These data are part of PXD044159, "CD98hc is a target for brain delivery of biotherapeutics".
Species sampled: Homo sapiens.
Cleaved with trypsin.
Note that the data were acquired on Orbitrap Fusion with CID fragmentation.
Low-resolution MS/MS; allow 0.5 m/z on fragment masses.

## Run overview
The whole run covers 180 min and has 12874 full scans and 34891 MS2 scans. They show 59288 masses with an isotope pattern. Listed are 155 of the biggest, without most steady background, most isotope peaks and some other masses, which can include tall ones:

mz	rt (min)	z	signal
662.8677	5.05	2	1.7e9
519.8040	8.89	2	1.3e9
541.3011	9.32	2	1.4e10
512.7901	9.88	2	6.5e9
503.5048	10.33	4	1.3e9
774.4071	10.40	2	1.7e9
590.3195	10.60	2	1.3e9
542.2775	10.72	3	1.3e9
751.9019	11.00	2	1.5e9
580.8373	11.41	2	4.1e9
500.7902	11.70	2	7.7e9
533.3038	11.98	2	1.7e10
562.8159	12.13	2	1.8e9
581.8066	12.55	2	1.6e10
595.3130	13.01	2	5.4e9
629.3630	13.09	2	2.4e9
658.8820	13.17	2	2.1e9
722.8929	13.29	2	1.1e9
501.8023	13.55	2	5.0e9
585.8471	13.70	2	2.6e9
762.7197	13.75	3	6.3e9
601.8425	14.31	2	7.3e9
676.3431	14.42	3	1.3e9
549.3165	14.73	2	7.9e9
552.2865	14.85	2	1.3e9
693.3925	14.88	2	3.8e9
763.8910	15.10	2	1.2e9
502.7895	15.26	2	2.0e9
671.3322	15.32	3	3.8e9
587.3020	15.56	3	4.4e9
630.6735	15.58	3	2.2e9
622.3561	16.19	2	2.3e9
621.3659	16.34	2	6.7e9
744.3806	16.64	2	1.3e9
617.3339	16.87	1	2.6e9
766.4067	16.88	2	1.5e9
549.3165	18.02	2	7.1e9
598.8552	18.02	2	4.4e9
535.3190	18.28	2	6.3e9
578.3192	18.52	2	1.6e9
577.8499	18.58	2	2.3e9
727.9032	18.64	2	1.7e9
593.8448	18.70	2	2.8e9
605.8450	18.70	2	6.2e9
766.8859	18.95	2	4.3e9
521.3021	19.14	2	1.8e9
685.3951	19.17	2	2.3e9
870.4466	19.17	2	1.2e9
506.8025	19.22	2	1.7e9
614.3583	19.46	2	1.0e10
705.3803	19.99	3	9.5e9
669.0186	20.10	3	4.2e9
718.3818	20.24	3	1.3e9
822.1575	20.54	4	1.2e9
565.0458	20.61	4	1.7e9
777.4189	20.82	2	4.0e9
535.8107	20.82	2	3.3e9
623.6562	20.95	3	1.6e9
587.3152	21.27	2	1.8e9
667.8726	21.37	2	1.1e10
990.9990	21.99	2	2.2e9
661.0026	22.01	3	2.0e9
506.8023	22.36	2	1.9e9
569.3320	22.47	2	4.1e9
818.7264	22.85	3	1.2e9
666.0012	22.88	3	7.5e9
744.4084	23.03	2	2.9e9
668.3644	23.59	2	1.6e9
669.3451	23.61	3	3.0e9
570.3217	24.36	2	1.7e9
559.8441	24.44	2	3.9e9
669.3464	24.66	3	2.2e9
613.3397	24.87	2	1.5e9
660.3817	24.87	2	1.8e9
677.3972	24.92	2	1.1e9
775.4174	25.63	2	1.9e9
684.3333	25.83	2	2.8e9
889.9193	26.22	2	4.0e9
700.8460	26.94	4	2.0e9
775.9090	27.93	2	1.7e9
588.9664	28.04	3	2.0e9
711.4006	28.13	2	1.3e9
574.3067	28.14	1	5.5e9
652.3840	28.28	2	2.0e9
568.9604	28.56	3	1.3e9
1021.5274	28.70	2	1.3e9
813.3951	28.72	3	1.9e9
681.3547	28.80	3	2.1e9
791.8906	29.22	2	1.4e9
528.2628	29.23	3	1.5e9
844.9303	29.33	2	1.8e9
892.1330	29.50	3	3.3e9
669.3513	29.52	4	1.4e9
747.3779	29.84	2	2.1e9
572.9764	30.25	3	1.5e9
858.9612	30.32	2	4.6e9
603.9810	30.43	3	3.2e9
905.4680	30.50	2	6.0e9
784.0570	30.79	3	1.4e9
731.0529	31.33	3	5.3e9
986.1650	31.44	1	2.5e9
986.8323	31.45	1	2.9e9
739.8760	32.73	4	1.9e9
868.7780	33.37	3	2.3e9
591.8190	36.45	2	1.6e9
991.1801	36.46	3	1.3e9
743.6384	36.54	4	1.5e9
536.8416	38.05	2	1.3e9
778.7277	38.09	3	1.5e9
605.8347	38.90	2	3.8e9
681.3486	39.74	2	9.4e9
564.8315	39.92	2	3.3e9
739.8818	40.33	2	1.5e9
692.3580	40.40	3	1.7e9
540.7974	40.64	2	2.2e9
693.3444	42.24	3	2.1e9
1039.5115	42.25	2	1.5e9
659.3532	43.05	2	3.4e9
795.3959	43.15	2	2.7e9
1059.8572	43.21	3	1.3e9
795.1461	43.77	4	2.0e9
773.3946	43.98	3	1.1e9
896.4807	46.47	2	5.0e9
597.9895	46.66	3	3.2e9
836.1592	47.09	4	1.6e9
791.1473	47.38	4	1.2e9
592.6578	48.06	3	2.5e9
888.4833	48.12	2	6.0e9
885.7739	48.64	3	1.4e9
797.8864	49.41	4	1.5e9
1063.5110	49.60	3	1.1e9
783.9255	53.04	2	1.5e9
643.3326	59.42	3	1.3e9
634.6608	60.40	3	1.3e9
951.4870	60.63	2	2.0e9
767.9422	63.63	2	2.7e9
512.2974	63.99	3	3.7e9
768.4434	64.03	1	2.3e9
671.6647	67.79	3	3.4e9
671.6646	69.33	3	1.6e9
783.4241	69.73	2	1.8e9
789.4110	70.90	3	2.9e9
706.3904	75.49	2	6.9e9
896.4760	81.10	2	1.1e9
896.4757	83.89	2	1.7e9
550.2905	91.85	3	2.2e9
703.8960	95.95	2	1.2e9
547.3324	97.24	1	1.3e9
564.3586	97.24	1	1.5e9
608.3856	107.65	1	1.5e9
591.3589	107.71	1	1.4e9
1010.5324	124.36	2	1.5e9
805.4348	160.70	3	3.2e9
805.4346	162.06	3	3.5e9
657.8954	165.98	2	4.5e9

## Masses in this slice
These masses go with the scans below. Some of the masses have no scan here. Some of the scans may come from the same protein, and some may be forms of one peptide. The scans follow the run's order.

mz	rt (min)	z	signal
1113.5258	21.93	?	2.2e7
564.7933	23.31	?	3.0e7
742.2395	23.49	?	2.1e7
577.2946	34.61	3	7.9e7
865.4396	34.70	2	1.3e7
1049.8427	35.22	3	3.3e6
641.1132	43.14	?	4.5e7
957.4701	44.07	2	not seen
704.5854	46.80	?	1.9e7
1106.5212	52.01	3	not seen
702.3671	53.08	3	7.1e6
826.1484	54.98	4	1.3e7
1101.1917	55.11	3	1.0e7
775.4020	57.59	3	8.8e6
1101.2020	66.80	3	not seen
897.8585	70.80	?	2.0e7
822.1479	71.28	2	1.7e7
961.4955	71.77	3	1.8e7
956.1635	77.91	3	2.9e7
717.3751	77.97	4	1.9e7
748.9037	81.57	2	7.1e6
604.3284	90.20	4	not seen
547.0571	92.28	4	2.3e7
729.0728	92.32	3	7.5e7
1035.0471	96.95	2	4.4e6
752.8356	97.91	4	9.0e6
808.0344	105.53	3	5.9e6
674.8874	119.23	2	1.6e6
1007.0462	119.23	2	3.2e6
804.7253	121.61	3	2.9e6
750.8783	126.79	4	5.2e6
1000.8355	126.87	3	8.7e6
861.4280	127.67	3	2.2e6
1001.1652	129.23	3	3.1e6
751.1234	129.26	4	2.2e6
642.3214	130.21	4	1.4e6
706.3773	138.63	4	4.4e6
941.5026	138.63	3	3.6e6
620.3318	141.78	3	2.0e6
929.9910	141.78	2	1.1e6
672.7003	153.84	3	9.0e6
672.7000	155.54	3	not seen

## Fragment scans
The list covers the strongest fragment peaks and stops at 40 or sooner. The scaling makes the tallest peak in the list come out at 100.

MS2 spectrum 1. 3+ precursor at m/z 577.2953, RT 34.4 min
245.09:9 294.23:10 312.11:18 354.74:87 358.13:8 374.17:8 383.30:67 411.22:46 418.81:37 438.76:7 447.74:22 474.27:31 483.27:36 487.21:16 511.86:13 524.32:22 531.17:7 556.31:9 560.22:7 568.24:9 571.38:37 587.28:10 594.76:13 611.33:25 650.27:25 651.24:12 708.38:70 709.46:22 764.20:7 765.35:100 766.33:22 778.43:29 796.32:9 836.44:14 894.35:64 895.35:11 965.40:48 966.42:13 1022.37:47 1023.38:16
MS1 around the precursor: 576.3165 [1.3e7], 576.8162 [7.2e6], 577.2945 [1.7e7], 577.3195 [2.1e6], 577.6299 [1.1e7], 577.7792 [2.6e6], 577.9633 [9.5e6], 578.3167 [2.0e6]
Explained peaks: [(312.11, "y2"), (411.22, "y3"), (524.32, "y4"), (611.33, "y5"), (708.38, "y6"), (354.74, "y6++"), (383.30, "y7++"), (836.44, "y8"), (418.81, "y8++"), (358.13, "b1"), (487.21, "b2"), (650.27, "b3"), (894.35, "b5"), (447.74, "b5++"), (1022.37, "b7"), (511.86, "b7++"), (560.22, "b8++"), (778.43, "b12++"), (594.76, "b9-H2O++"), (474.27, "b6-H2O++ or y9-H2O++"), (483.27, "y9++ or b6++"), (765.35, "y7 or b4"), (965.40, "b6 or y9"), (571.38, "prec-H2O+++"), (651.24, "b3 isotope"), (709.46, "y6 isotope"), (895.35, "b5 isotope"), (1023.38, "b7 isotope")]
Matches:
1. [+229.1629]-QEYDEAGPSIVHR: 99%

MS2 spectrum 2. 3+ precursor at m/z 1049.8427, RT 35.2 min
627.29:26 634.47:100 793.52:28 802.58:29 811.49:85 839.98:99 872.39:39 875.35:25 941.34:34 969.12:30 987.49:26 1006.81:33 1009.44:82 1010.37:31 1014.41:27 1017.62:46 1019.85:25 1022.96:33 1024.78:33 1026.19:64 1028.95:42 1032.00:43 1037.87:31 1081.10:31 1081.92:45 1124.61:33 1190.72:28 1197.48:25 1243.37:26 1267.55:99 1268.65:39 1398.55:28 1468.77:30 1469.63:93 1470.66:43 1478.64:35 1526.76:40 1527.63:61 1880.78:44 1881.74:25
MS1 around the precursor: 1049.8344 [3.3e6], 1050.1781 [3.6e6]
Explained peaks: [(627.29, "y6"), (872.39, "y9"), (1267.55, "y13"), (634.47, "y13++"), (811.49, "y17++"), (839.98, "y18++"), (875.35, "y19++"), (1081.10, "y24++"), (1124.61, "y25++"), (987.49, "b9"), (1398.55, "b14"), (1469.63, "b15"), (1526.76, "b16"), (1880.78, "b20"), (941.34, "b20++"), (1026.19, "b22++"), (1268.65, "y13 isotope"), (1470.66, "b15 isotope"), (1881.74, "b20 isotope")]
Matches:
1. [+229.1629]-GPTGSP[+15.9949]GTSGPP[+15.9949]GSAGPP[+15.9949]GSP[+15.9949]GPQGSTGPQGIR: 30%
2. something else: 70%

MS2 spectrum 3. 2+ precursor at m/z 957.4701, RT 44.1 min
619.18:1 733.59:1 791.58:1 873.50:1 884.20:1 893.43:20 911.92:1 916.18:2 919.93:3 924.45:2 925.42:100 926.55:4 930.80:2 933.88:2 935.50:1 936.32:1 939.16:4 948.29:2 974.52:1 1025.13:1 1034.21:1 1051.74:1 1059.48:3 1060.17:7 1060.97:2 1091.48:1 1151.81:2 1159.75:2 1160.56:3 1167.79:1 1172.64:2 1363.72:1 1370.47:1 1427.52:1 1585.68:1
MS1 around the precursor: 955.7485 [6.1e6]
Explained peaks: none
Matches:
1. [+229.1629]-GEAGPTGPM[+15.9949]GAM[+15.9949]GPLGPR: 60%
2. something else: 40%

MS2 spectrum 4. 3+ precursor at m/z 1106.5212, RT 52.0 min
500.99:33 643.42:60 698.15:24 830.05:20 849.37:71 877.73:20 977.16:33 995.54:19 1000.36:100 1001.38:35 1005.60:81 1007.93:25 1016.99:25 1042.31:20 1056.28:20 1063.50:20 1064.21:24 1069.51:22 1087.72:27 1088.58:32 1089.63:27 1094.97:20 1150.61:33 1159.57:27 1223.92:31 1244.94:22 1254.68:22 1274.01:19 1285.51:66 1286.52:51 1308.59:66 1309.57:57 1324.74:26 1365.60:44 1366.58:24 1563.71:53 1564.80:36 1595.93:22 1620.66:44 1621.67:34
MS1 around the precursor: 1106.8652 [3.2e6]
Explained peaks: [(1000.36, "y10"), (1285.51, "y13"), (643.42, "y13++"), (877.73, "y18++"), (977.16, "y20++"), (1005.60, "y21++"), (1069.51, "y23++"), (1254.68, "y27++"), (995.54, "b8"), (1308.59, "b12"), (1365.60, "b13"), (1563.71, "b15"), (1620.66, "b16"), (1016.99, "b20++"), (1159.57, "b23++"), (1244.94, "b25++"), (1007.93, "b20-H2O++"), (1150.61, "b23-H2O++"), (849.37, "y17++ or b7-H2O"), (1001.38, "y10 isotope"), (1286.52, "y13 isotope"), (1309.57, "b12 isotope"), (1564.80, "b15 isotope"), (1621.67, "b16 isotope")]
Matches:
1. [+229.1629]-GPQGLQGQQGGAGPTGP[+15.9949]P[+15.9949]GEP[+15.9949]GDP[+15.9949]GPM[+15.9949]GPIGSR: 20%
2. [+229.1629]-GPQGLQGQQGGAGPTGP[+15.9949]P[+15.9949]GEP[+15.9949]GDP[+15.9949]GP[+15.9949]MGPIGSR: 10%
3. something else: 70%
Localization is not certain.

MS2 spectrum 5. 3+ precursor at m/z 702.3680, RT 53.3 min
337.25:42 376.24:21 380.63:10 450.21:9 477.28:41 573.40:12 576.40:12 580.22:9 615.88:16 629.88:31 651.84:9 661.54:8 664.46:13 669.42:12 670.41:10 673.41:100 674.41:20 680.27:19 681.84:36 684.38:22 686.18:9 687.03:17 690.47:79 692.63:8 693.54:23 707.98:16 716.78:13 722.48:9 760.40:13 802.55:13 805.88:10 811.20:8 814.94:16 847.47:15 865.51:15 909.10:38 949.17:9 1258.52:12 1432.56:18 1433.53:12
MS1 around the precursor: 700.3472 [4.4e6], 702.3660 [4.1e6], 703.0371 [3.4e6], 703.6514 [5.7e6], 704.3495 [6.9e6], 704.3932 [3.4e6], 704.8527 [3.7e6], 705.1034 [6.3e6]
Explained peaks: [(376.24, "y1"), (477.28, "y2"), (576.40, "y3"), (673.41, "y4"), (337.25, "y4++"), (760.40, "y5"), (380.63, "y5++"), (847.47, "y6"), (692.63, "y11++"), (669.42, "y16+++"), (1258.52, "b11"), (629.88, "b11++"), (1432.56, "b13"), (716.78, "b13++"), (814.94, "b15++"), (865.51, "b16++"), (664.46, "b12-H2O++"), (707.98, "b13-H2O++"), (805.88, "b15-H2O++"), (573.40, "b10++ or y9++"), (674.41, "y4 isotope"), (1433.53, "b13 isotope")]
Matches:
1. VYAC[+57.0215]EVTHQGLSSPVTK[+229.1629]: 99%

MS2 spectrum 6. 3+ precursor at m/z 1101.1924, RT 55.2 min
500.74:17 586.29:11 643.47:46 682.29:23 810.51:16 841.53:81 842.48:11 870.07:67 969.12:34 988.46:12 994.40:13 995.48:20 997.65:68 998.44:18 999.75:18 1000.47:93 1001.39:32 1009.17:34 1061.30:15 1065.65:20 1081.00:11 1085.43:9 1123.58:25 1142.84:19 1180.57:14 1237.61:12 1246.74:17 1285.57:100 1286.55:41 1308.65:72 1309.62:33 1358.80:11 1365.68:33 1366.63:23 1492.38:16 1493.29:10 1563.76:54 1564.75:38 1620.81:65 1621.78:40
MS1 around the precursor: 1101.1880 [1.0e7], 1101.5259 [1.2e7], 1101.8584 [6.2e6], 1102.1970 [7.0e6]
Explained peaks: [(586.29, "y6"), (1000.47, "y10"), (500.74, "y10++"), (1285.57, "y13"), (643.47, "y13++"), (841.53, "y17++"), (870.07, "y18++"), (969.12, "y20++"), (997.65, "y21++"), (1061.30, "y23++"), (1246.74, "y27++"), (682.29, "b5"), (810.51, "b6"), (995.48, "b8"), (1123.58, "b9"), (1180.57, "b10"), (1237.61, "b11"), (1308.65, "b12"), (1365.68, "b13"), (1563.76, "b15"), (1620.81, "b16"), (1009.17, "b20++"), (1065.65, "b21++"), (1358.80, "b27++"), (1492.38, "b30++"), (988.46, "y21-H2O++"), (1081.00, "y24-H2O++"), (1001.39, "y10 isotope"), (1286.55, "y13 isotope"), (1309.62, "b12 isotope"), (1366.63, "b13 isotope"), (1564.75, "b15 isotope"), (1621.78, "b16 isotope")]
Matches:
1. [+229.1629]-GPQGLQGQQGGAGPTGPP[+15.9949]GEP[+15.9949]GDP[+15.9949]GPM[+15.9949]GPIGSR: 20%
2. [+229.1629]-GPQGLQGQQGGAGPTGPP[+15.9949]GEP[+15.9949]GDP[+15.9949]GP[+15.9949]MGPIGSR: 10%
3. something else: 70%
Localization is not certain.

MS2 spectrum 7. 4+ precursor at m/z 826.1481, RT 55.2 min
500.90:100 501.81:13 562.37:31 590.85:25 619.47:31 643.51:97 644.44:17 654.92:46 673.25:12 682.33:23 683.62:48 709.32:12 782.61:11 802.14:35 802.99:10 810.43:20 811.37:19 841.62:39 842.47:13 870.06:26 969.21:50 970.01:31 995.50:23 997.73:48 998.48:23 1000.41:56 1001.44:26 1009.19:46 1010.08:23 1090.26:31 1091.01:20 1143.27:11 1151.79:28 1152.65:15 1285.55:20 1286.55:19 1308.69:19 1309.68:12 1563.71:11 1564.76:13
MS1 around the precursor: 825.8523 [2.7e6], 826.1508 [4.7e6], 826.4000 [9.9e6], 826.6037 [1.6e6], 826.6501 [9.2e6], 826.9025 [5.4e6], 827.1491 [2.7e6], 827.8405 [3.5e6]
Explained peaks: [(1000.41, "y10"), (500.90, "y10++"), (1285.55, "y13"), (643.51, "y13++"), (841.62, "y17++"), (870.06, "y18++"), (969.21, "y20++"), (997.73, "y21++"), (1090.26, "y24++"), (682.33, "b5"), (810.43, "b6"), (995.50, "b8"), (562.37, "b9++"), (590.85, "b10++"), (619.47, "b11++"), (1308.69, "b12"), (654.92, "b12++"), (1563.71, "b15"), (782.61, "b15++"), (1009.19, "b20++"), (1151.79, "b23++"), (802.14, "b16-H2O++"), (1001.44, "y10 isotope"), (1286.55, "y13 isotope"), (1309.68, "b12 isotope")]
Matches:
1. [+229.1629]-GPQGLQGQQGGAGPTGPP[+15.9949]GEP[+15.9949]GDP[+15.9949]GPM[+15.9949]GPIGSR: 20%
2. [+229.1629]-GPQGLQGQQGGAGPTGPP[+15.9949]GEP[+15.9949]GDP[+15.9949]GP[+15.9949]MGPIGSR: 5%
3. [+229.1629]-GPQGLQGQQGGAGPTGPP[+15.9949]GEP[+15.9949]GDP[+15.9949]GPMGP[+15.9949]IGSR: 5%
4. something else: 70%
Localization is not certain.

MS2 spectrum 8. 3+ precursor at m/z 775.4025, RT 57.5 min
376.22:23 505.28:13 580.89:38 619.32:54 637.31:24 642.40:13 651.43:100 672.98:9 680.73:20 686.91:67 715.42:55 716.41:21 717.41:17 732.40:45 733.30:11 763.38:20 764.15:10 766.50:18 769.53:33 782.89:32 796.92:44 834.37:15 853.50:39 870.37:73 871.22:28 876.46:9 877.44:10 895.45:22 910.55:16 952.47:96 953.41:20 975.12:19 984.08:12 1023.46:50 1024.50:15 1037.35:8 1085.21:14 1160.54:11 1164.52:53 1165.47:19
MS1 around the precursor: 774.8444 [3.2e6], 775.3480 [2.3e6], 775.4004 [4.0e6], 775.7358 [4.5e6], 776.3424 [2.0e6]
Explained peaks: [(376.22, "y1"), (505.28, "y2"), (619.32, "y3"), (732.40, "y4"), (895.45, "y5"), (952.47, "y6"), (1023.46, "y7"), (1160.54, "y8"), (580.89, "y8++"), (984.08, "y15++"), (763.38, "b4"), (834.37, "b5"), (1164.52, "b8"), (651.43, "b9++"), (686.91, "b10++"), (715.42, "b11++"), (796.92, "b12++"), (853.50, "b13++"), (910.55, "b14++"), (877.44, "y5-H2O"), (642.40, "b9-H2O++"), (975.12, "b15++ or y15-H2O++"), (769.53, "prec-H2O+++"), (733.30, "y4 isotope"), (953.41, "y6 isotope"), (1024.50, "y7 isotope"), (1165.47, "b8 isotope")]
Matches:
1. [+229.1629]-QLYEANSEHAGYLNEK[+229.1629]: 99%

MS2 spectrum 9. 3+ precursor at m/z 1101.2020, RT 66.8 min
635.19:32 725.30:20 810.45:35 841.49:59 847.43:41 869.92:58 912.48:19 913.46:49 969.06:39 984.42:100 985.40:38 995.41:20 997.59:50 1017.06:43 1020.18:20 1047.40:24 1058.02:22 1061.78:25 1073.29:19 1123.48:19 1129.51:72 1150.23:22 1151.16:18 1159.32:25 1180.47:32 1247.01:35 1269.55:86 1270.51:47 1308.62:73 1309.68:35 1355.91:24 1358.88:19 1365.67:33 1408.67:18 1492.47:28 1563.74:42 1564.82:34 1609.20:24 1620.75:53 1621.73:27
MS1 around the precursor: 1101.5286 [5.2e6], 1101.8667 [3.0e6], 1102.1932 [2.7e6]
Explained peaks: [(984.42, "y10"), (1269.55, "y13"), (635.19, "y13++"), (841.49, "y17++"), (869.92, "y18++"), (969.06, "y20++"), (997.59, "y21++"), (1061.78, "y23++"), (1247.01, "y27++"), (810.45, "b6"), (995.41, "b8"), (1123.48, "b9"), (1180.47, "b10"), (1308.62, "b12"), (1365.67, "b13"), (1563.74, "b15"), (1620.75, "b16"), (1017.06, "b20++"), (1073.29, "b21++"), (1159.32, "b23++"), (1358.88, "b27++"), (1492.47, "b30++"), (985.40, "y10 isotope"), (1270.51, "y13 isotope"), (1309.68, "b12 isotope"), (1564.82, "b15 isotope"), (1621.73, "b16 isotope")]
Matches:
1. [+229.1629]-GPQGLQGQQGGAGPTGP[+15.9949]P[+15.9949]GEP[+15.9949]GDP[+15.9949]GPMGPIGSR: 30%
2. something else: 70%

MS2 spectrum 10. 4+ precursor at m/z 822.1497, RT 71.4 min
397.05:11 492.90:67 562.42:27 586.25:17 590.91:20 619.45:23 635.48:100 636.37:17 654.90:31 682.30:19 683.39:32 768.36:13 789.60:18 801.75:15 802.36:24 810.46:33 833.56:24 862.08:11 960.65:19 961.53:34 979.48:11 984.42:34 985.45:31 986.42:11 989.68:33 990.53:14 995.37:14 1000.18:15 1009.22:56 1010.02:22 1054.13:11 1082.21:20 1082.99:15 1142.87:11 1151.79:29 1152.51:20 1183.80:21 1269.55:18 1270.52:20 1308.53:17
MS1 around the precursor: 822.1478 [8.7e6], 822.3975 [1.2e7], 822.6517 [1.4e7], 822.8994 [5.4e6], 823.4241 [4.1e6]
Explained peaks: [(586.25, "y6"), (984.42, "y10"), (492.90, "y10++"), (1269.55, "y13"), (635.48, "y13++"), (833.56, "y17++"), (862.08, "y18++"), (989.68, "y21++"), (1082.21, "y24++"), (682.30, "b5"), (810.46, "b6"), (995.37, "b8"), (562.42, "b9++"), (590.91, "b10++"), (619.45, "b11++"), (1308.53, "b12"), (654.90, "b12++"), (683.39, "b13++"), (1009.22, "b20++"), (1151.79, "b23++"), (1000.18, "b20-H2O++"), (1152.51, "a10")]
Matches:
1. [+229.1629]-GPQGLQGQQGGAGPTGPP[+15.9949]GEP[+15.9949]GDP[+15.9949]GPMGPIGSR: 25%
2. [+229.1629]-GPQGLQGQQGGAGPTGPP[+15.9949]GEP[+15.9949]GDPGPM[+15.9949]GPIGSR: 5%
3. something else: 70%
Localization is not certain.

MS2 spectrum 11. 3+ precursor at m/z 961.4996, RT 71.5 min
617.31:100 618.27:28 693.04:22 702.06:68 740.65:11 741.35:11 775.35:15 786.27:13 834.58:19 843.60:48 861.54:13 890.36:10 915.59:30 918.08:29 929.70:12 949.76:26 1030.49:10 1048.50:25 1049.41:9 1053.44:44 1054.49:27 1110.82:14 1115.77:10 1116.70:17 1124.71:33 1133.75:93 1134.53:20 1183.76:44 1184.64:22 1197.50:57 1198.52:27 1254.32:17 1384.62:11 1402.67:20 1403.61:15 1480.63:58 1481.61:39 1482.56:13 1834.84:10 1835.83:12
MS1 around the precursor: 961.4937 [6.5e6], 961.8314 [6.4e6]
Explained peaks: [(617.31, "y4"), (775.35, "y6"), (890.36, "y7"), (1048.50, "y9"), (1402.67, "y13"), (702.06, "y13++"), (843.60, "y16++"), (915.59, "y18++"), (1183.76, "y24++"), (1053.44, "b9"), (1197.50, "b11"), (1480.63, "b14"), (740.65, "b14++"), (861.54, "b17++"), (1834.84, "b18"), (918.08, "b18++"), (1133.75, "b23++"), (1254.32, "b26++"), (1030.49, "y9-H2O"), (1384.62, "y13-H2O"), (834.58, "y16-H2O++"), (1124.71, "b23-H2O++"), (618.27, "y4 isotope"), (1049.41, "y9 isotope"), (1198.52, "b11 isotope"), (1403.61, "y13 isotope"), (1481.61, "b14 isotope"), (1835.83, "b18 isotope")]
Matches:
1. [+229.1629]-GETGP[+15.9949]P[+15.9949]GPVGSP[+15.9949]GLP[+15.9949]GAIGTDGTP[+15.9949]GAK[+229.1629]: 20%
2. [+229.1629]-GETGPP[+15.9949]GP[+15.9949]VGSP[+15.9949]GLP[+15.9949]GAIGTDGTP[+15.9949]GAK[+229.1629]: 20%
3. something else: 60%
Localization is not certain.

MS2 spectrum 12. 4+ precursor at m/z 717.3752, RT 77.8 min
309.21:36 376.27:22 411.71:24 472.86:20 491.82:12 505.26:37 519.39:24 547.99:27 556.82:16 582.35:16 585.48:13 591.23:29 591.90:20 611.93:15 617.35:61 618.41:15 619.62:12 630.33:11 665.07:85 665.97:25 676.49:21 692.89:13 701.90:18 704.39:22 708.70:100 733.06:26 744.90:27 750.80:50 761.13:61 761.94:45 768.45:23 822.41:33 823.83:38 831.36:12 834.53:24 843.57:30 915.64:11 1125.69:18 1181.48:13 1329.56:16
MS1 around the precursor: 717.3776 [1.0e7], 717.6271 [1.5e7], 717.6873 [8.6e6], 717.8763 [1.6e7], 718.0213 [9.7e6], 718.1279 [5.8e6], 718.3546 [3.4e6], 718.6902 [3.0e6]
Explained peaks: [(376.27, "y1"), (617.35, "y4"), (309.21, "y4++"), (701.90, "y13++"), (843.57, "y16++"), (915.64, "y18++"), (519.39, "b9++"), (547.99, "b10++"), (1181.48, "b11"), (676.49, "b13++"), (733.06, "b14++"), (1125.69, "b23++"), (692.89, "y13-H2O++"), (834.53, "y16-H2O++"), (618.41, "y4 isotope")]
Matches:
1. [+229.1629]-GETGPP[+15.9949]GPVGSP[+15.9949]GLP[+15.9949]GAIGTDGTP[+15.9949]GAK[+229.1629]: 35%
2. something else: 65%

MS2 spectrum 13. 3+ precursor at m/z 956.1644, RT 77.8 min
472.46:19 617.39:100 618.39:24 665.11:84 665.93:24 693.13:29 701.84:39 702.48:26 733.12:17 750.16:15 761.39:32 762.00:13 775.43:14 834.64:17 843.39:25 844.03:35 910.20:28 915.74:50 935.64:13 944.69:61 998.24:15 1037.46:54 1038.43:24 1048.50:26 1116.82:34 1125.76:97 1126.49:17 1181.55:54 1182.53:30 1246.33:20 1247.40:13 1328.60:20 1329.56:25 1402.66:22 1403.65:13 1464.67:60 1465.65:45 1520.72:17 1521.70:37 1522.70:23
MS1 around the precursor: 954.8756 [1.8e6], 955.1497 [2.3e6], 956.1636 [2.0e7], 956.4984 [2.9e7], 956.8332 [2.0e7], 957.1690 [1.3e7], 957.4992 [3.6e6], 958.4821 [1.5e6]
Explained peaks: [(617.39, "y4"), (775.43, "y6"), (1048.50, "y9"), (1402.66, "y13"), (701.84, "y13++"), (843.39, "y16++"), (915.74, "y18++"), (1037.46, "b9"), (1181.55, "b11"), (1464.67, "b14"), (733.12, "b14++"), (910.20, "b18++"), (1125.76, "b23++"), (1246.33, "b26++"), (834.64, "y16-H2O++"), (618.39, "y4 isotope"), (1038.43, "b9 isotope"), (1182.53, "b11 isotope"), (1403.65, "y13 isotope"), (1465.65, "b14 isotope")]
Matches:
1. [+229.1629]-GETGPP[+15.9949]GPVGSP[+15.9949]GLP[+15.9949]GAIGTDGTP[+15.9949]GAK[+229.1629]: 35%
2. something else: 65%

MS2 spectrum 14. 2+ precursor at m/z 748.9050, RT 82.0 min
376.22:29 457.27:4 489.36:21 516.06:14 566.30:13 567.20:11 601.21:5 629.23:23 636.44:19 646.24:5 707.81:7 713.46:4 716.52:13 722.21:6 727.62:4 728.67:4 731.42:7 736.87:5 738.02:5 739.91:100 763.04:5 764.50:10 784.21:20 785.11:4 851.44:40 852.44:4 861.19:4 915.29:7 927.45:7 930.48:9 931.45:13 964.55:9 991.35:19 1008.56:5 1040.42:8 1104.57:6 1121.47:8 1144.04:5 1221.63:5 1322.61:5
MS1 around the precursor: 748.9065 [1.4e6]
Explained peaks: [(376.22, "y1"), (489.36, "y2"), (636.44, "y3"), (764.50, "y4"), (851.44, "y5"), (964.55, "y6"), (1221.63, "y8"), (646.24, "b5"), (861.19, "b7"), (1008.56, "b8"), (1121.47, "b9"), (516.06, "b4-NH3"), (629.23, "b5-NH3"), (991.35, "b8-NH3"), (1104.57, "b9-NH3"), (739.91, "prec-H2O++"), (852.44, "y5 isotope")]
Matches:
1. QM[+15.9949]EQISQFLK[+229.1629]: 99%

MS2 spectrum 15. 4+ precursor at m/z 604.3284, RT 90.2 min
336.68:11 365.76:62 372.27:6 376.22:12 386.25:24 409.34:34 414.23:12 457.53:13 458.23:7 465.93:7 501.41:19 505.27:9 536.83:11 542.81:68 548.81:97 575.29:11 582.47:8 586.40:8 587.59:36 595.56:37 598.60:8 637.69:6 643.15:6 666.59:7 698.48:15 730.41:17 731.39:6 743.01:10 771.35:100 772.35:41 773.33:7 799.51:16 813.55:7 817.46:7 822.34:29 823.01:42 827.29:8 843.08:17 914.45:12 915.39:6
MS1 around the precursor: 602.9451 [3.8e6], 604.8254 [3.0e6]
Explained peaks: [(376.22, "y1"), (505.27, "y2"), (730.41, "y4"), (365.76, "y4++"), (817.46, "y5"), (409.34, "y5++"), (465.93, "y6++"), (501.41, "y7++"), (536.83, "y8++"), (587.59, "y9++"), (666.59, "y11++"), (822.34, "y15++"), (575.29, "b3"), (336.68, "b4++"), (771.35, "b5"), (743.01, "b14++"), (843.08, "b16++"), (813.55, "y15-H2O++"), (698.48, "b13-H2O++"), (799.51, "b15++ or y5-H2O"), (731.39, "y4 isotope"), (772.35, "b5 isotope")]
Matches:
1. [+229.1629]-TDEPVPGASSATAALSPQEK[+229.1629]: 99%

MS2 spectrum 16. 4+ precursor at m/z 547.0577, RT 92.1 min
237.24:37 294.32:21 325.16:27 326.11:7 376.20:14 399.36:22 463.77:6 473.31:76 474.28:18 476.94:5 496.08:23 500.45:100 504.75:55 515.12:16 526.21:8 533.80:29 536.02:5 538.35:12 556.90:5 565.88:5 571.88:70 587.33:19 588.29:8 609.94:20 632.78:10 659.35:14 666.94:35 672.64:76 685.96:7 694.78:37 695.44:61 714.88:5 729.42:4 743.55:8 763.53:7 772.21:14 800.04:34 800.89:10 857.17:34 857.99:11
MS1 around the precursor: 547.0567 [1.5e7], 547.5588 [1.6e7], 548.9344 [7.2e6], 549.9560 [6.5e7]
Explained peaks: [(376.20, "y1"), (473.31, "y2"), (237.24, "y2++"), (587.33, "y3"), (294.32, "y3++"), (399.36, "y5++"), (672.64, "y16+++"), (526.21, "b5"), (659.35, "b12++"), (694.78, "b13++"), (743.55, "b14++"), (800.04, "b15++"), (857.17, "b16++"), (685.96, "b13-H2O++"), (474.28, "y2 isotope"), (588.29, "y3 isotope")]
Matches:
1. VAPEEHPTLLTEAPLNPK[+229.1629]: 90%

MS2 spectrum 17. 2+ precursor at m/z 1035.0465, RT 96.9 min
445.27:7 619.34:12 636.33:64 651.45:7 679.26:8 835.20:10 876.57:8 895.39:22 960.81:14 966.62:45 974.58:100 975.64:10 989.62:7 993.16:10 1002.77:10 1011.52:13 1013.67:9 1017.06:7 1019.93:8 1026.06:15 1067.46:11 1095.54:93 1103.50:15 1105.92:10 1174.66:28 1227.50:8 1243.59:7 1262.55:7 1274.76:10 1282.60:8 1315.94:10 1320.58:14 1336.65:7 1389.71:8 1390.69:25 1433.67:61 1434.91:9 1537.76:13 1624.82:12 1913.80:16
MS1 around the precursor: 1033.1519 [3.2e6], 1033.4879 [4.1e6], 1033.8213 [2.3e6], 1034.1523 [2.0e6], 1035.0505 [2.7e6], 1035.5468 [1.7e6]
Explained peaks: [(636.33, "y6"), (974.58, "y9"), (1103.50, "y10"), (1174.66, "y11"), (1390.69, "y13"), (1537.76, "y14"), (1624.82, "y15"), (445.27, "b2"), (679.26, "b4"), (895.39, "b6"), (966.62, "b7"), (1095.54, "b8"), (1320.58, "b10"), (1433.67, "b11"), (619.34, "y6-NH3"), (651.45, "a4"), (1067.46, "a8"), (1026.06, "prec-H2O++"), (975.64, "y9 isotope")]
Matches:
1. [+229.1629]-SQSFSEAEPQLPPAPVR: 99%

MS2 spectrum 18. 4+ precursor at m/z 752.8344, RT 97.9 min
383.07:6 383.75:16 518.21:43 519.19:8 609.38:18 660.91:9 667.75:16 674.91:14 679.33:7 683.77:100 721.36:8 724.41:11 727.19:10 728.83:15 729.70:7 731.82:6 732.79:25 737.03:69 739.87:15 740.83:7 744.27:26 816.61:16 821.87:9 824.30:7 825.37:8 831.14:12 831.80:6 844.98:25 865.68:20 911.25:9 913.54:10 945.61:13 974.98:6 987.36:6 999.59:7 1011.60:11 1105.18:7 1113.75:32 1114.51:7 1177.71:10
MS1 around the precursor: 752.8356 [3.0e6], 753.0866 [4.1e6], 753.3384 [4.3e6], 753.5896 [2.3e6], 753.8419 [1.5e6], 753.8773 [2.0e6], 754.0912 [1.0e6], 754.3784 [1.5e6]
Explained peaks: [(518.21, "y4"), (844.98, "y13++"), (913.54, "y14++"), (609.38, "y14+++"), (674.91, "y16+++"), (816.61, "y19+++"), (865.68, "y20+++"), (911.25, "y21+++"), (824.30, "b6"), (987.36, "b7"), (999.59, "b15++"), (1113.75, "b17++"), (1177.71, "b18++"), (831.14, "b19+++"), (945.61, "b22+++"), (1011.60, "y8 or y16++"), (519.19, "y4 isotope")]
Matches:
1. NYHM[+15.9949]YVYPVHWQFSELDQHPMDR: 98%

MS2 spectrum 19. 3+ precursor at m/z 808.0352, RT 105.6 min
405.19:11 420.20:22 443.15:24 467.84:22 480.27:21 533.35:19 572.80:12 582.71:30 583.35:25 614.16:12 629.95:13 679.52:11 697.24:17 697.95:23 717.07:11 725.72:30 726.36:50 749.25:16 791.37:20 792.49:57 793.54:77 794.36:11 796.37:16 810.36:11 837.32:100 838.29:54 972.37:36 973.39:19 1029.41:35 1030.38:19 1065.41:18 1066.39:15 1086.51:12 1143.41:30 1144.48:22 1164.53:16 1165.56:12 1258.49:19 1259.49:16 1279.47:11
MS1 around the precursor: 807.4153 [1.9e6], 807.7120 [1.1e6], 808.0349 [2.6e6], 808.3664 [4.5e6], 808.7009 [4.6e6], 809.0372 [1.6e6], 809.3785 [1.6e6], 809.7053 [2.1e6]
Explained peaks: [(420.20, "y4"), (405.19, "y7++"), (972.37, "y8"), (1029.41, "y9"), (1086.51, "y10"), (1143.41, "y11"), (1258.49, "y12"), (629.95, "y12++"), (679.52, "y13++"), (793.54, "y15++"), (480.27, "b2"), (837.32, "b5"), (467.84, "b6++"), (1065.41, "b7"), (533.35, "b7++"), (1164.53, "b8"), (1279.47, "b9"), (697.24, "b11++"), (725.72, "b12++"), (791.37, "y7-H2O"), (838.29, "b5 isotope"), (973.39, "y8 isotope"), (1030.38, "y9 isotope"), (1066.39, "b7 isotope"), (1144.48, "y11 isotope"), (1165.56, "b8 isotope"), (1259.49, "y12 isotope")]
Matches:
1. [+229.1629]-SYPMEPMVN[+0.9840]GGGYPYESASR: 95%

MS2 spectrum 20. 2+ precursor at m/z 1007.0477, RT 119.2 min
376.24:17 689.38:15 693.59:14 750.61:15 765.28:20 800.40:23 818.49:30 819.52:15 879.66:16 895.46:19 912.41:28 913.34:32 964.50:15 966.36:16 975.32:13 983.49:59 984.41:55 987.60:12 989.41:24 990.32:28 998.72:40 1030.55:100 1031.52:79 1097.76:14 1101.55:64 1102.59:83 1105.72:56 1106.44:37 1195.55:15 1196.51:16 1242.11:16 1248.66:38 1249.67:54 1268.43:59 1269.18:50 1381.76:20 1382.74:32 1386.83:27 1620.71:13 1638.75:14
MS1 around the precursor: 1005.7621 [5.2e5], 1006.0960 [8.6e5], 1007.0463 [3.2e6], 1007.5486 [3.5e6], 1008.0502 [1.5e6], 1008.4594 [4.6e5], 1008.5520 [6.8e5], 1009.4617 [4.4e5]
Explained peaks: [(376.24, "y1"), (689.38, "y4"), (818.49, "y5"), (1030.55, "y7"), (1101.55, "y8"), (1248.66, "y9"), (693.59, "y10++"), (750.61, "y11++"), (765.28, "b7"), (912.41, "b8"), (983.49, "b9"), (1195.55, "b11"), (895.46, "b8-NH3"), (966.36, "b9-NH3"), (1620.71, "b15-NH3"), (800.40, "y5-H2O or y12++"), (819.52, "y5 isotope"), (1031.52, "y7 isotope")]
Matches:
1. VSLDVNHFAPDELTVK[+229.1629]: 99%

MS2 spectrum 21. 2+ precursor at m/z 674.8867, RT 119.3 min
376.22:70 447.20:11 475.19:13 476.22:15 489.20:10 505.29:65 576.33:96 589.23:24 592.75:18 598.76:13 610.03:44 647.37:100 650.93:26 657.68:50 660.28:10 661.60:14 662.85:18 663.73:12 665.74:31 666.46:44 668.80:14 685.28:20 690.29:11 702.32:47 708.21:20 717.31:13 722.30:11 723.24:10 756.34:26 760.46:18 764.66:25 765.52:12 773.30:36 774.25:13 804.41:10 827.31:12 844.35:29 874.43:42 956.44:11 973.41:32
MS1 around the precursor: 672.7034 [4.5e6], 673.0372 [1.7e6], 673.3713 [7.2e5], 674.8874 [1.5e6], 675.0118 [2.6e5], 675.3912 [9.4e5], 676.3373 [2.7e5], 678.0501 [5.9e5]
Explained peaks: [(376.22, "y1"), (505.29, "y2"), (576.33, "y3"), (647.37, "y4"), (760.46, "y5"), (874.43, "y6"), (475.19, "b4"), (589.23, "b5"), (702.32, "b6"), (773.30, "b7"), (844.35, "b8"), (973.41, "b9"), (685.28, "b6-NH3"), (756.34, "b7-NH3"), (827.31, "b8-NH3"), (956.44, "b9-NH3"), (447.20, "a4"), (665.74, "prec-H2O++"), (774.25, "b7 isotope")]
Matches:
1. FDVINLAAEK[+229.1629]: 99%

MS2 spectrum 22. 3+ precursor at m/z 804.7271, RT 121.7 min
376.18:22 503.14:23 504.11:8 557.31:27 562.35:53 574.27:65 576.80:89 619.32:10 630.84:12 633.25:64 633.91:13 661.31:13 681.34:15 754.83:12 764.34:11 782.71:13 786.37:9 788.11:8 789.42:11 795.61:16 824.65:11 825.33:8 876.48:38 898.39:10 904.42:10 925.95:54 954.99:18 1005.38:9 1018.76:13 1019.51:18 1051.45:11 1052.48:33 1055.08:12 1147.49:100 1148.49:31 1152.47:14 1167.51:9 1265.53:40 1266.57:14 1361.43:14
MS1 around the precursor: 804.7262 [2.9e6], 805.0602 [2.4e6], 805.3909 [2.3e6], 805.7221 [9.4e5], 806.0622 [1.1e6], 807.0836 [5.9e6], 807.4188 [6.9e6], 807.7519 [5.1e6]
Explained peaks: [(764.34, "y6"), (1147.49, "y10"), (574.27, "y10++"), (630.84, "y11++"), (786.37, "y13++"), (1005.38, "b7"), (503.14, "b7++"), (1152.47, "b8"), (576.80, "b8++"), (1265.53, "b9"), (633.25, "b9++"), (789.42, "b12++"), (824.65, "b13++"), (898.39, "b14++"), (954.99, "b15++"), (1019.51, "b16++"), (1055.08, "b17++"), (1148.49, "y10 isotope"), (1266.57, "b9 isotope")]
Matches:
1. [+229.1629]-HSASDDYFIPSQAFLEAER: 99%

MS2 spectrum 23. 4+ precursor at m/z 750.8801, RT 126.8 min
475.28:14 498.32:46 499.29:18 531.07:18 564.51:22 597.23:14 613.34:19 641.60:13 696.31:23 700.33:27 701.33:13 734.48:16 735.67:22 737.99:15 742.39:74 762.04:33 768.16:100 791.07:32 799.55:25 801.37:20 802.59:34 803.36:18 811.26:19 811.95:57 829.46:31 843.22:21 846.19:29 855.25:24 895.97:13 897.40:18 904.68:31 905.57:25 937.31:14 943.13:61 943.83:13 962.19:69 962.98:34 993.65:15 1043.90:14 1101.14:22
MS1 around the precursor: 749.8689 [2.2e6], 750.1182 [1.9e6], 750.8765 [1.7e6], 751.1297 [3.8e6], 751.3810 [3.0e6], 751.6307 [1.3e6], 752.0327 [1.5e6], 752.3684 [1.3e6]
Explained peaks: [(498.32, "y4"), (613.34, "y5"), (700.33, "y6"), (801.37, "y7"), (597.23, "y10++"), (762.04, "b12++"), (811.26, "b13++"), (855.25, "b14++"), (904.68, "b15++"), (962.19, "b16++"), (1043.90, "b17++"), (802.59, "b13-H2O++"), (897.40, "y8-H2O or a6"), (499.29, "y4 isotope"), (701.33, "y6 isotope")]
Matches:
1. [+229.1629]-IQGMEHLENGPSVSVDYNTSDPLIR: 99%

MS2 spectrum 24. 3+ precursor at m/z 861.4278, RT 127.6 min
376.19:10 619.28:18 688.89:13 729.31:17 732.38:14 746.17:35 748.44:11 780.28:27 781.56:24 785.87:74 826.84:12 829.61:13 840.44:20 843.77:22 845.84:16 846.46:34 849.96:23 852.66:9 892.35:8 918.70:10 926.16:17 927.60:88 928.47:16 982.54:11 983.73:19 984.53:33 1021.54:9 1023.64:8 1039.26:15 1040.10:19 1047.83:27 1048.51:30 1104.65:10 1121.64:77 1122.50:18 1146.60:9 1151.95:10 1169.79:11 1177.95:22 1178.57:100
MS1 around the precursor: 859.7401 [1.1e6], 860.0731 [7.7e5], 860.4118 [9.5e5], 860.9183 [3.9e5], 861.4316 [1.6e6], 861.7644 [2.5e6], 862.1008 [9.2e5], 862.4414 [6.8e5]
Compared with scan 8, the neutral mass is about 258.08 Da heavier. Recurring here: scan 8's y1, y3, y4 and y7. Moved by the same mass, divided by the ion's charge: scan 8's b4 to 1021.54 (b8 here), b9++ to 780.28 (b13++ here), b12++ to 926.16 (b16++ here), b13++ to 982.54 (b17++ here).
Explained peaks: [(376.19, "y1"), (619.28, "y3"), (732.38, "y4"), (1023.64, "y7"), (688.89, "y10++"), (746.17, "y11++"), (781.56, "y12++"), (845.84, "y13++"), (927.60, "y14++"), (1048.51, "y16++"), (1121.64, "y17++"), (1178.57, "y18++"), (785.87, "y18+++"), (729.31, "b6"), (892.35, "b7"), (1021.54, "b8"), (780.28, "b13++"), (926.16, "b16++"), (982.54, "b17++")]
Matches:
1. NILM[+15.9949]QLYEANSEHAGYLNEK[+229.1629]: 99%

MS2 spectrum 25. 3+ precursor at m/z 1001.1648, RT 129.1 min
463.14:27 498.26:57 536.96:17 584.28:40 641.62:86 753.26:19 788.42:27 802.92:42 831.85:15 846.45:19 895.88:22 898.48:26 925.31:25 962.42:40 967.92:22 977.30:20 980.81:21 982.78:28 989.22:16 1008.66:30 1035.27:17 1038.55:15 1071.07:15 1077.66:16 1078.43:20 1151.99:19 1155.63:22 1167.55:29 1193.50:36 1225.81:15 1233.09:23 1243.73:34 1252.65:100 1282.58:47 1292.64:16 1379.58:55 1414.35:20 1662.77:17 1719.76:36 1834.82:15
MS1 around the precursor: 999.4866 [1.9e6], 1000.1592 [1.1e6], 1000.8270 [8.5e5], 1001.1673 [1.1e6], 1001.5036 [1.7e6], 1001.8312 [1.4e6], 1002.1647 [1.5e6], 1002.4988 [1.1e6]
Explained peaks: [(498.26, "y4"), (1078.43, "y9"), (1193.50, "y10"), (1292.64, "y11"), (1379.58, "y12"), (1662.77, "y15"), (831.85, "y15++"), (1719.76, "y16"), (1834.82, "y17"), (982.78, "y18++"), (788.42, "b5"), (925.31, "b6"), (463.14, "b6++"), (1038.55, "b7"), (1167.55, "b8"), (584.28, "b8++"), (1282.58, "b9"), (641.62, "b9++"), (962.42, "b16++"), (1151.99, "b19++"), (1252.65, "b21++"), (1414.35, "b24++"), (898.48, "y8-NH3"), (753.26, "b12-H2O++"), (802.92, "b13-H2O++"), (846.45, "b14-H2O++"), (895.88, "b15-H2O++"), (1243.73, "b21-H2O++"), (1035.27, "b17-H2O++ or b17-NH3++")]
Matches:
1. [+229.1629]-IQGMEHLEN[+0.9840]GPSVSVDYNTSDPLIR: 98%

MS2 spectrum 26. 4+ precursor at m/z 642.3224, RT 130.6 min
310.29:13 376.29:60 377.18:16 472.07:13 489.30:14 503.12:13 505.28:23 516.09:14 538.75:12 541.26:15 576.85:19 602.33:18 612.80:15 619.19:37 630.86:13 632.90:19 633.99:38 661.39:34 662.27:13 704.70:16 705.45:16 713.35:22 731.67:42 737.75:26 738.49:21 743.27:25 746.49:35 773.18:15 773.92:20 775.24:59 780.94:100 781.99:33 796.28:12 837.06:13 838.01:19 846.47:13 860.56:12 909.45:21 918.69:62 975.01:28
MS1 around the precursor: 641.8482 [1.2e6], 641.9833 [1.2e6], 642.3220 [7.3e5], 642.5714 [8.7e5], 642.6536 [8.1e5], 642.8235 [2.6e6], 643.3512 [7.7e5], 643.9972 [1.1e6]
Compared with scan 24, this peptide measures about 16.00 Da lighter. Shared peaks include that scan's y1 and y3. Moved by the same mass: that scan's b6 to 713.35.
Explained peaks: [(376.29, "y1"), (505.28, "y2"), (619.19, "y3"), (310.29, "y3++"), (472.07, "b4"), (713.35, "b6"), (602.33, "y3-NH3"), (377.18, "y1 isotope")]
Matches:
1. NILMQLYEANSEHAGYLNEK[+229.1629]: 70%
2. something else: 30%

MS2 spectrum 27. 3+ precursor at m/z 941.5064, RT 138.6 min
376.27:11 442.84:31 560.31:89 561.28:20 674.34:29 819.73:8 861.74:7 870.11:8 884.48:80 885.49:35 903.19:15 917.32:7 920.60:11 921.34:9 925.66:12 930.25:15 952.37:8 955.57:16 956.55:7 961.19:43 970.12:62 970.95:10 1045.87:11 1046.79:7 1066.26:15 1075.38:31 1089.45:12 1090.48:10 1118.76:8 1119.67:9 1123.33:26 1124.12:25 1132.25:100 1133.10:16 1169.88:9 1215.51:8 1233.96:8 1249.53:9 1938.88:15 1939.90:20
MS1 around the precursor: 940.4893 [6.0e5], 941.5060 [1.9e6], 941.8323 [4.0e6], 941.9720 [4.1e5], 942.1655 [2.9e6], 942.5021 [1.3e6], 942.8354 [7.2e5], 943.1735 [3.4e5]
Explained peaks: [(376.27, "y1"), (560.31, "y3"), (674.34, "y4"), (884.48, "y6"), (442.84, "y6++"), (955.57, "y7"), (1045.87, "y17++"), (1169.88, "y19++"), (1233.96, "y20++"), (903.19, "y22+++"), (1215.51, "b10"), (819.73, "b14++"), (870.11, "b15++"), (1938.88, "b17"), (970.12, "b17++"), (1075.38, "b19++"), (1132.25, "b20++"), (925.66, "b16-H2O++"), (961.19, "b17-H2O++"), (1066.26, "b19-H2O++"), (921.34, "a8"), (1123.33, "b20-H2O++ or b20-NH3++"), (561.28, "y3 isotope"), (885.49, "y6 isotope"), (956.55, "y7 isotope"), (1939.90, "b17 isotope")]
Matches:
1. DQLQTFSEEHPVLLTEAPLNPSK[+229.1629]: 90%

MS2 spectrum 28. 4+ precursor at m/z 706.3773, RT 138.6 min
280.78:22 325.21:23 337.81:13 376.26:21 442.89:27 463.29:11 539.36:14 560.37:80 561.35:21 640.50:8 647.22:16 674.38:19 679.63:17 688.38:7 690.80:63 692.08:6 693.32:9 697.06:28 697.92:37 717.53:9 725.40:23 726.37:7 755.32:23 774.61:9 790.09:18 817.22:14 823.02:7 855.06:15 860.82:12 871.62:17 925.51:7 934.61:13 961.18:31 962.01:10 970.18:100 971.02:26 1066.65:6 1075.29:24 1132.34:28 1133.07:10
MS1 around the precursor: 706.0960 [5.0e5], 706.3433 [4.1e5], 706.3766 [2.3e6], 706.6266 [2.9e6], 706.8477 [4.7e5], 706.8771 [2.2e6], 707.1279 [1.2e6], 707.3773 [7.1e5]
The same neutral mass as scan 27, at another charge and at about the same time. The peaks in common include that scan's b17++, b19++, b20++, y1, y3, y4 and y6++.
Explained peaks: [(376.26, "y1"), (463.29, "y2"), (560.37, "y3"), (280.78, "y3++"), (674.38, "y4"), (337.81, "y4++"), (442.89, "y6++"), (823.02, "y20+++"), (934.61, "b16++"), (970.18, "b17++"), (1075.29, "b19++"), (1132.34, "b20++"), (925.51, "b16-H2O++"), (961.18, "b17-H2O++"), (860.82, "y21+++ or b15-H2O++"), (561.35, "y3 isotope")]
Matches:
1. DQLQTFSEEHPVLLTEAPLNPSK[+229.1629]: 90%

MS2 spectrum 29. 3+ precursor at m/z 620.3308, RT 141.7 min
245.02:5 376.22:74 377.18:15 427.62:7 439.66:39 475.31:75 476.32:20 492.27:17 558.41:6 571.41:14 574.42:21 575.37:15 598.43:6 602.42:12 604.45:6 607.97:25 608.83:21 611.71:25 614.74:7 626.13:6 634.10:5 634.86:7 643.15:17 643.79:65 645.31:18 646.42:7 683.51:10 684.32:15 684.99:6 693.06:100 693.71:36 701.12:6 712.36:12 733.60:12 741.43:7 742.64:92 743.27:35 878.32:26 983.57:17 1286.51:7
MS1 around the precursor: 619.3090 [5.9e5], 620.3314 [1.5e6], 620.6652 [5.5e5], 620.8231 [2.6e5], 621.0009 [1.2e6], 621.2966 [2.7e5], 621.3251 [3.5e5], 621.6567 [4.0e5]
Explained peaks: [(376.22, "y1"), (475.31, "y2"), (574.42, "y3"), (571.41, "y8++"), (245.02, "b2"), (558.41, "b9++"), (607.97, "b10++"), (643.15, "b11++"), (693.06, "b12++"), (742.64, "b13++"), (733.60, "b13-H2O++"), (645.31, "y9++ or y4"), (684.32, "b12-H2O++ or b12-NH3++"), (377.18, "y1 isotope"), (476.32, "y2 isotope")]
Matches:
1. EDPQTFYYAVAVVK[+229.1629]: 90%

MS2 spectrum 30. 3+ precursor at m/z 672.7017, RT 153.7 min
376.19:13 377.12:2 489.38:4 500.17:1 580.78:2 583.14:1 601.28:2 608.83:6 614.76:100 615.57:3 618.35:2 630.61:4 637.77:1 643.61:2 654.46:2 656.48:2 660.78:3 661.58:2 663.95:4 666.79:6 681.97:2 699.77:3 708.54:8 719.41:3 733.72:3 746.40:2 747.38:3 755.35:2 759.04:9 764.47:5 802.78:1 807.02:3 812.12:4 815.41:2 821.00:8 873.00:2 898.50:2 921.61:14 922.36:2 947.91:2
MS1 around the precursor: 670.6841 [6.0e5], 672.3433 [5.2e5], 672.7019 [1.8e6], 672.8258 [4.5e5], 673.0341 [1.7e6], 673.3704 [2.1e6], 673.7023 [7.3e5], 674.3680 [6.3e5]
Explained peaks: [(376.19, "y1"), (489.38, "y2"), (618.35, "y3"), (747.38, "y4"), (580.78, "y7++"), (630.61, "y8++"), (708.54, "y10++"), (759.04, "y11++"), (815.41, "y12++"), (921.61, "y14++"), (614.76, "y14+++"), (764.47, "b14++"), (821.00, "b15++"), (666.79, "prec-H2O+++"), (377.12, "y1 isotope")]
Matches:
1. SSPDLTGVVHIYEELK[+229.1629]: 99%

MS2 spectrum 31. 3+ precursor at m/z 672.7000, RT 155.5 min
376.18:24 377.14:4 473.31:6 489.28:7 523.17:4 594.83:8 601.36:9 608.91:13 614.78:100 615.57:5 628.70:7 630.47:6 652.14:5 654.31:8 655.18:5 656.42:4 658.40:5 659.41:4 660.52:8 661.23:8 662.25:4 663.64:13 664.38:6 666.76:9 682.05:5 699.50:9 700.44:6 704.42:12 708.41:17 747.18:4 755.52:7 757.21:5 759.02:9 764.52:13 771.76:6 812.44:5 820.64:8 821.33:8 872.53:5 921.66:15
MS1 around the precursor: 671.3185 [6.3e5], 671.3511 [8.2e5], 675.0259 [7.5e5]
The same precursor as scan 30, but 2 min later. Shared peaks include that scan's b15++, y1, y2, y8++, y10++, y11++, y14++ and y14+++.
Explained peaks: [(376.18, "y1"), (489.28, "y2"), (630.47, "y8++"), (708.41, "y10++"), (759.02, "y11++"), (921.66, "y14++"), (614.78, "y14+++"), (658.40, "b7"), (757.21, "b8"), (764.52, "b14++"), (821.33, "b15++"), (601.36, "b6 or y3-NH3"), (699.50, "y10-H2O++ or b13++"), (666.76, "prec-H2O+++"), (377.14, "y1 isotope")]
Matches:
1. SSPDLTGVVHIYEELK[+229.1629]: 99%

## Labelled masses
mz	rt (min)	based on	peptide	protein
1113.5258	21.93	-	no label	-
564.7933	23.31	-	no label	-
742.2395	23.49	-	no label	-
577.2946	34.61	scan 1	[+229.1629]-QEYDEAGPSIVHR	ACTA2 (or a close relative)
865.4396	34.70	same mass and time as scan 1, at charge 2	[+229.1629]-QEYDEAGPSIVHR	ACTA2 (or a close relative)
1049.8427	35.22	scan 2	[+229.1629]-GPTGSP[+15.9949]GTSGPP[+15.9949]GSAGPP[+15.9949]GSP[+15.9949]GPQGSTGPQGIR (only a guess)	COL5A2, if the peptide is right
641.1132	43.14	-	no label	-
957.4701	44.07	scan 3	[+229.1629]-GEAGPTGPM[+15.9949]GAM[+15.9949]GPLGPR (uncertain)	COL5A2, if the peptide is right
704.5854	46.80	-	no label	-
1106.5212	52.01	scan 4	[+229.1629]-GPQGLQGQQGGAGPTGP[+15.9949]P[+15.9949]GEP[+15.9949]GDP[+15.9949]GPM[+15.9949]GPIGSR (only a guess)	COL5A2, if the peptide is right
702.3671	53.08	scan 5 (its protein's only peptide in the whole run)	VYAC[+57.0215]EVTHQGLSSPVTK[+229.1629]	IGKC (or a close relative) (rests on one peptide)
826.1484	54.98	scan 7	[+229.1629]-GPQGLQGQQGGAGPTGPP[+15.9949]GEP[+15.9949]GDP[+15.9949]GPM[+15.9949]GPIGSR (only a guess)	COL5A2, if the peptide is right
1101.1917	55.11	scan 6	[+229.1629]-GPQGLQGQQGGAGPTGPP[+15.9949]GEP[+15.9949]GDP[+15.9949]GPM[+15.9949]GPIGSR (only a guess)	COL5A2, if the peptide is right
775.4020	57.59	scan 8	[+229.1629]-QLYEANSEHAGYLNEK[+229.1629]	SPARCL1
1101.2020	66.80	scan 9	[+229.1629]-GPQGLQGQQGGAGPTGP[+15.9949]P[+15.9949]GEP[+15.9949]GDP[+15.9949]GPMGPIGSR (only a guess)	COL5A2, if the peptide is right
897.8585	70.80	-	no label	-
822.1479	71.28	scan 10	[+229.1629]-GPQGLQGQQGGAGPTGPP[+15.9949]GEP[+15.9949]GDP[+15.9949]GPMGPIGSR (only a guess)	COL5A2, if the peptide is right
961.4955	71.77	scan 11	[+229.1629]-GETGP[+15.9949]P[+15.9949]GPVGSP[+15.9949]GLP[+15.9949]GAIGTDGTP[+15.9949]GAK[+229.1629] (only a guess)	COL5A2, if the peptide is right
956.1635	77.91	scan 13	[+229.1629]-GETGPP[+15.9949]GPVGSP[+15.9949]GLP[+15.9949]GAIGTDGTP[+15.9949]GAK[+229.1629] (only a guess)	COL5A2, if the peptide is right
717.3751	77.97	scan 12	[+229.1629]-GETGPP[+15.9949]GPVGSP[+15.9949]GLP[+15.9949]GAIGTDGTP[+15.9949]GAK[+229.1629] (only a guess)	COL5A2, if the peptide is right
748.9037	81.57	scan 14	QM[+15.9949]EQISQFLK[+229.1629]	TAGLN3
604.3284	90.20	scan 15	[+229.1629]-TDEPVPGASSATAALSPQEK[+229.1629]	TNS1
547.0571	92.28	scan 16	VAPEEHPTLLTEAPLNPK[+229.1629]	ACTA2 (or a close relative)
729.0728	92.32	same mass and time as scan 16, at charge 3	VAPEEHPTLLTEAPLNPK[+229.1629]	ACTA2 (or a close relative)
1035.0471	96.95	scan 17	[+229.1629]-SQSFSEAEPQLPPAPVR	TNS1
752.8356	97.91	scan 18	NYHM[+15.9949]YVYPVHWQFSELDQHPMDR	SPARCL1
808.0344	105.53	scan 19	[+229.1629]-SYPMEPMVN[+0.9840]GGGYPYESASR	TNS1
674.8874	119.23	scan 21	FDVINLAAEK[+229.1629]	PRKAG1 (or a close relative)
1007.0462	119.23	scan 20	VSLDVNHFAPDELTVK[+229.1629]	HSPB1
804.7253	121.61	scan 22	[+229.1629]-HSASDDYFIPSQAFLEAER	SPARCL1
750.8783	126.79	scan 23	[+229.1629]-IQGMEHLENGPSVSVDYNTSDPLIR	TNS1
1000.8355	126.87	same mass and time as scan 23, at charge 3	[+229.1629]-IQGMEHLENGPSVSVDYNTSDPLIR	TNS1
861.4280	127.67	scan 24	NILM[+15.9949]QLYEANSEHAGYLNEK[+229.1629]	SPARCL1
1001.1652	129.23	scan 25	[+229.1629]-IQGMEHLEN[+0.9840]GPSVSVDYNTSDPLIR	TNS1
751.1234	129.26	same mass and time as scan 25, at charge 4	[+229.1629]-IQGMEHLEN[+0.9840]GPSVSVDYNTSDPLIR	TNS1
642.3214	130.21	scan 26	NILMQLYEANSEHAGYLNEK[+229.1629] (uncertain)	SPARCL1, if the peptide is right
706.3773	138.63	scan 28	DQLQTFSEEHPVLLTEAPLNPSK[+229.1629]	ACTR1B
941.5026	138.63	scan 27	DQLQTFSEEHPVLLTEAPLNPSK[+229.1629]	ACTR1B
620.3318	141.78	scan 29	EDPQTFYYAVAVVK[+229.1629]	TF
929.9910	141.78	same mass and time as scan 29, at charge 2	EDPQTFYYAVAVVK[+229.1629]	TF
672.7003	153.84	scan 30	SSPDLTGVVHIYEELK[+229.1629]	TOM1L2
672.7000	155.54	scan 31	SSPDLTGVVHIYEELK[+229.1629]	TOM1L2

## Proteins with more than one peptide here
- Scans 1 and 16: 2 peptides of Actin, aortic smooth muscle (ACTA2, P62736). These scans cover residues 98-115 and 362-374 of its 377 residues. Each could also come from a close relative.
- Scans 8, 18, 22 and 24: 4 peptides of SPARC-like protein 1 (SPARCL1, Q14515). These scans cover residues 355-373, 533-552 and 584-606 of its 664 residues. Scan 26 may belong here too.
- Scans 15, 17, 19, 23 and 25: 4 peptides of Tensin-1 (TNS1, Q9HBL0). These scans cover residues 436-460, 543-562, 672-691 and 744-760 of its 1839 residues.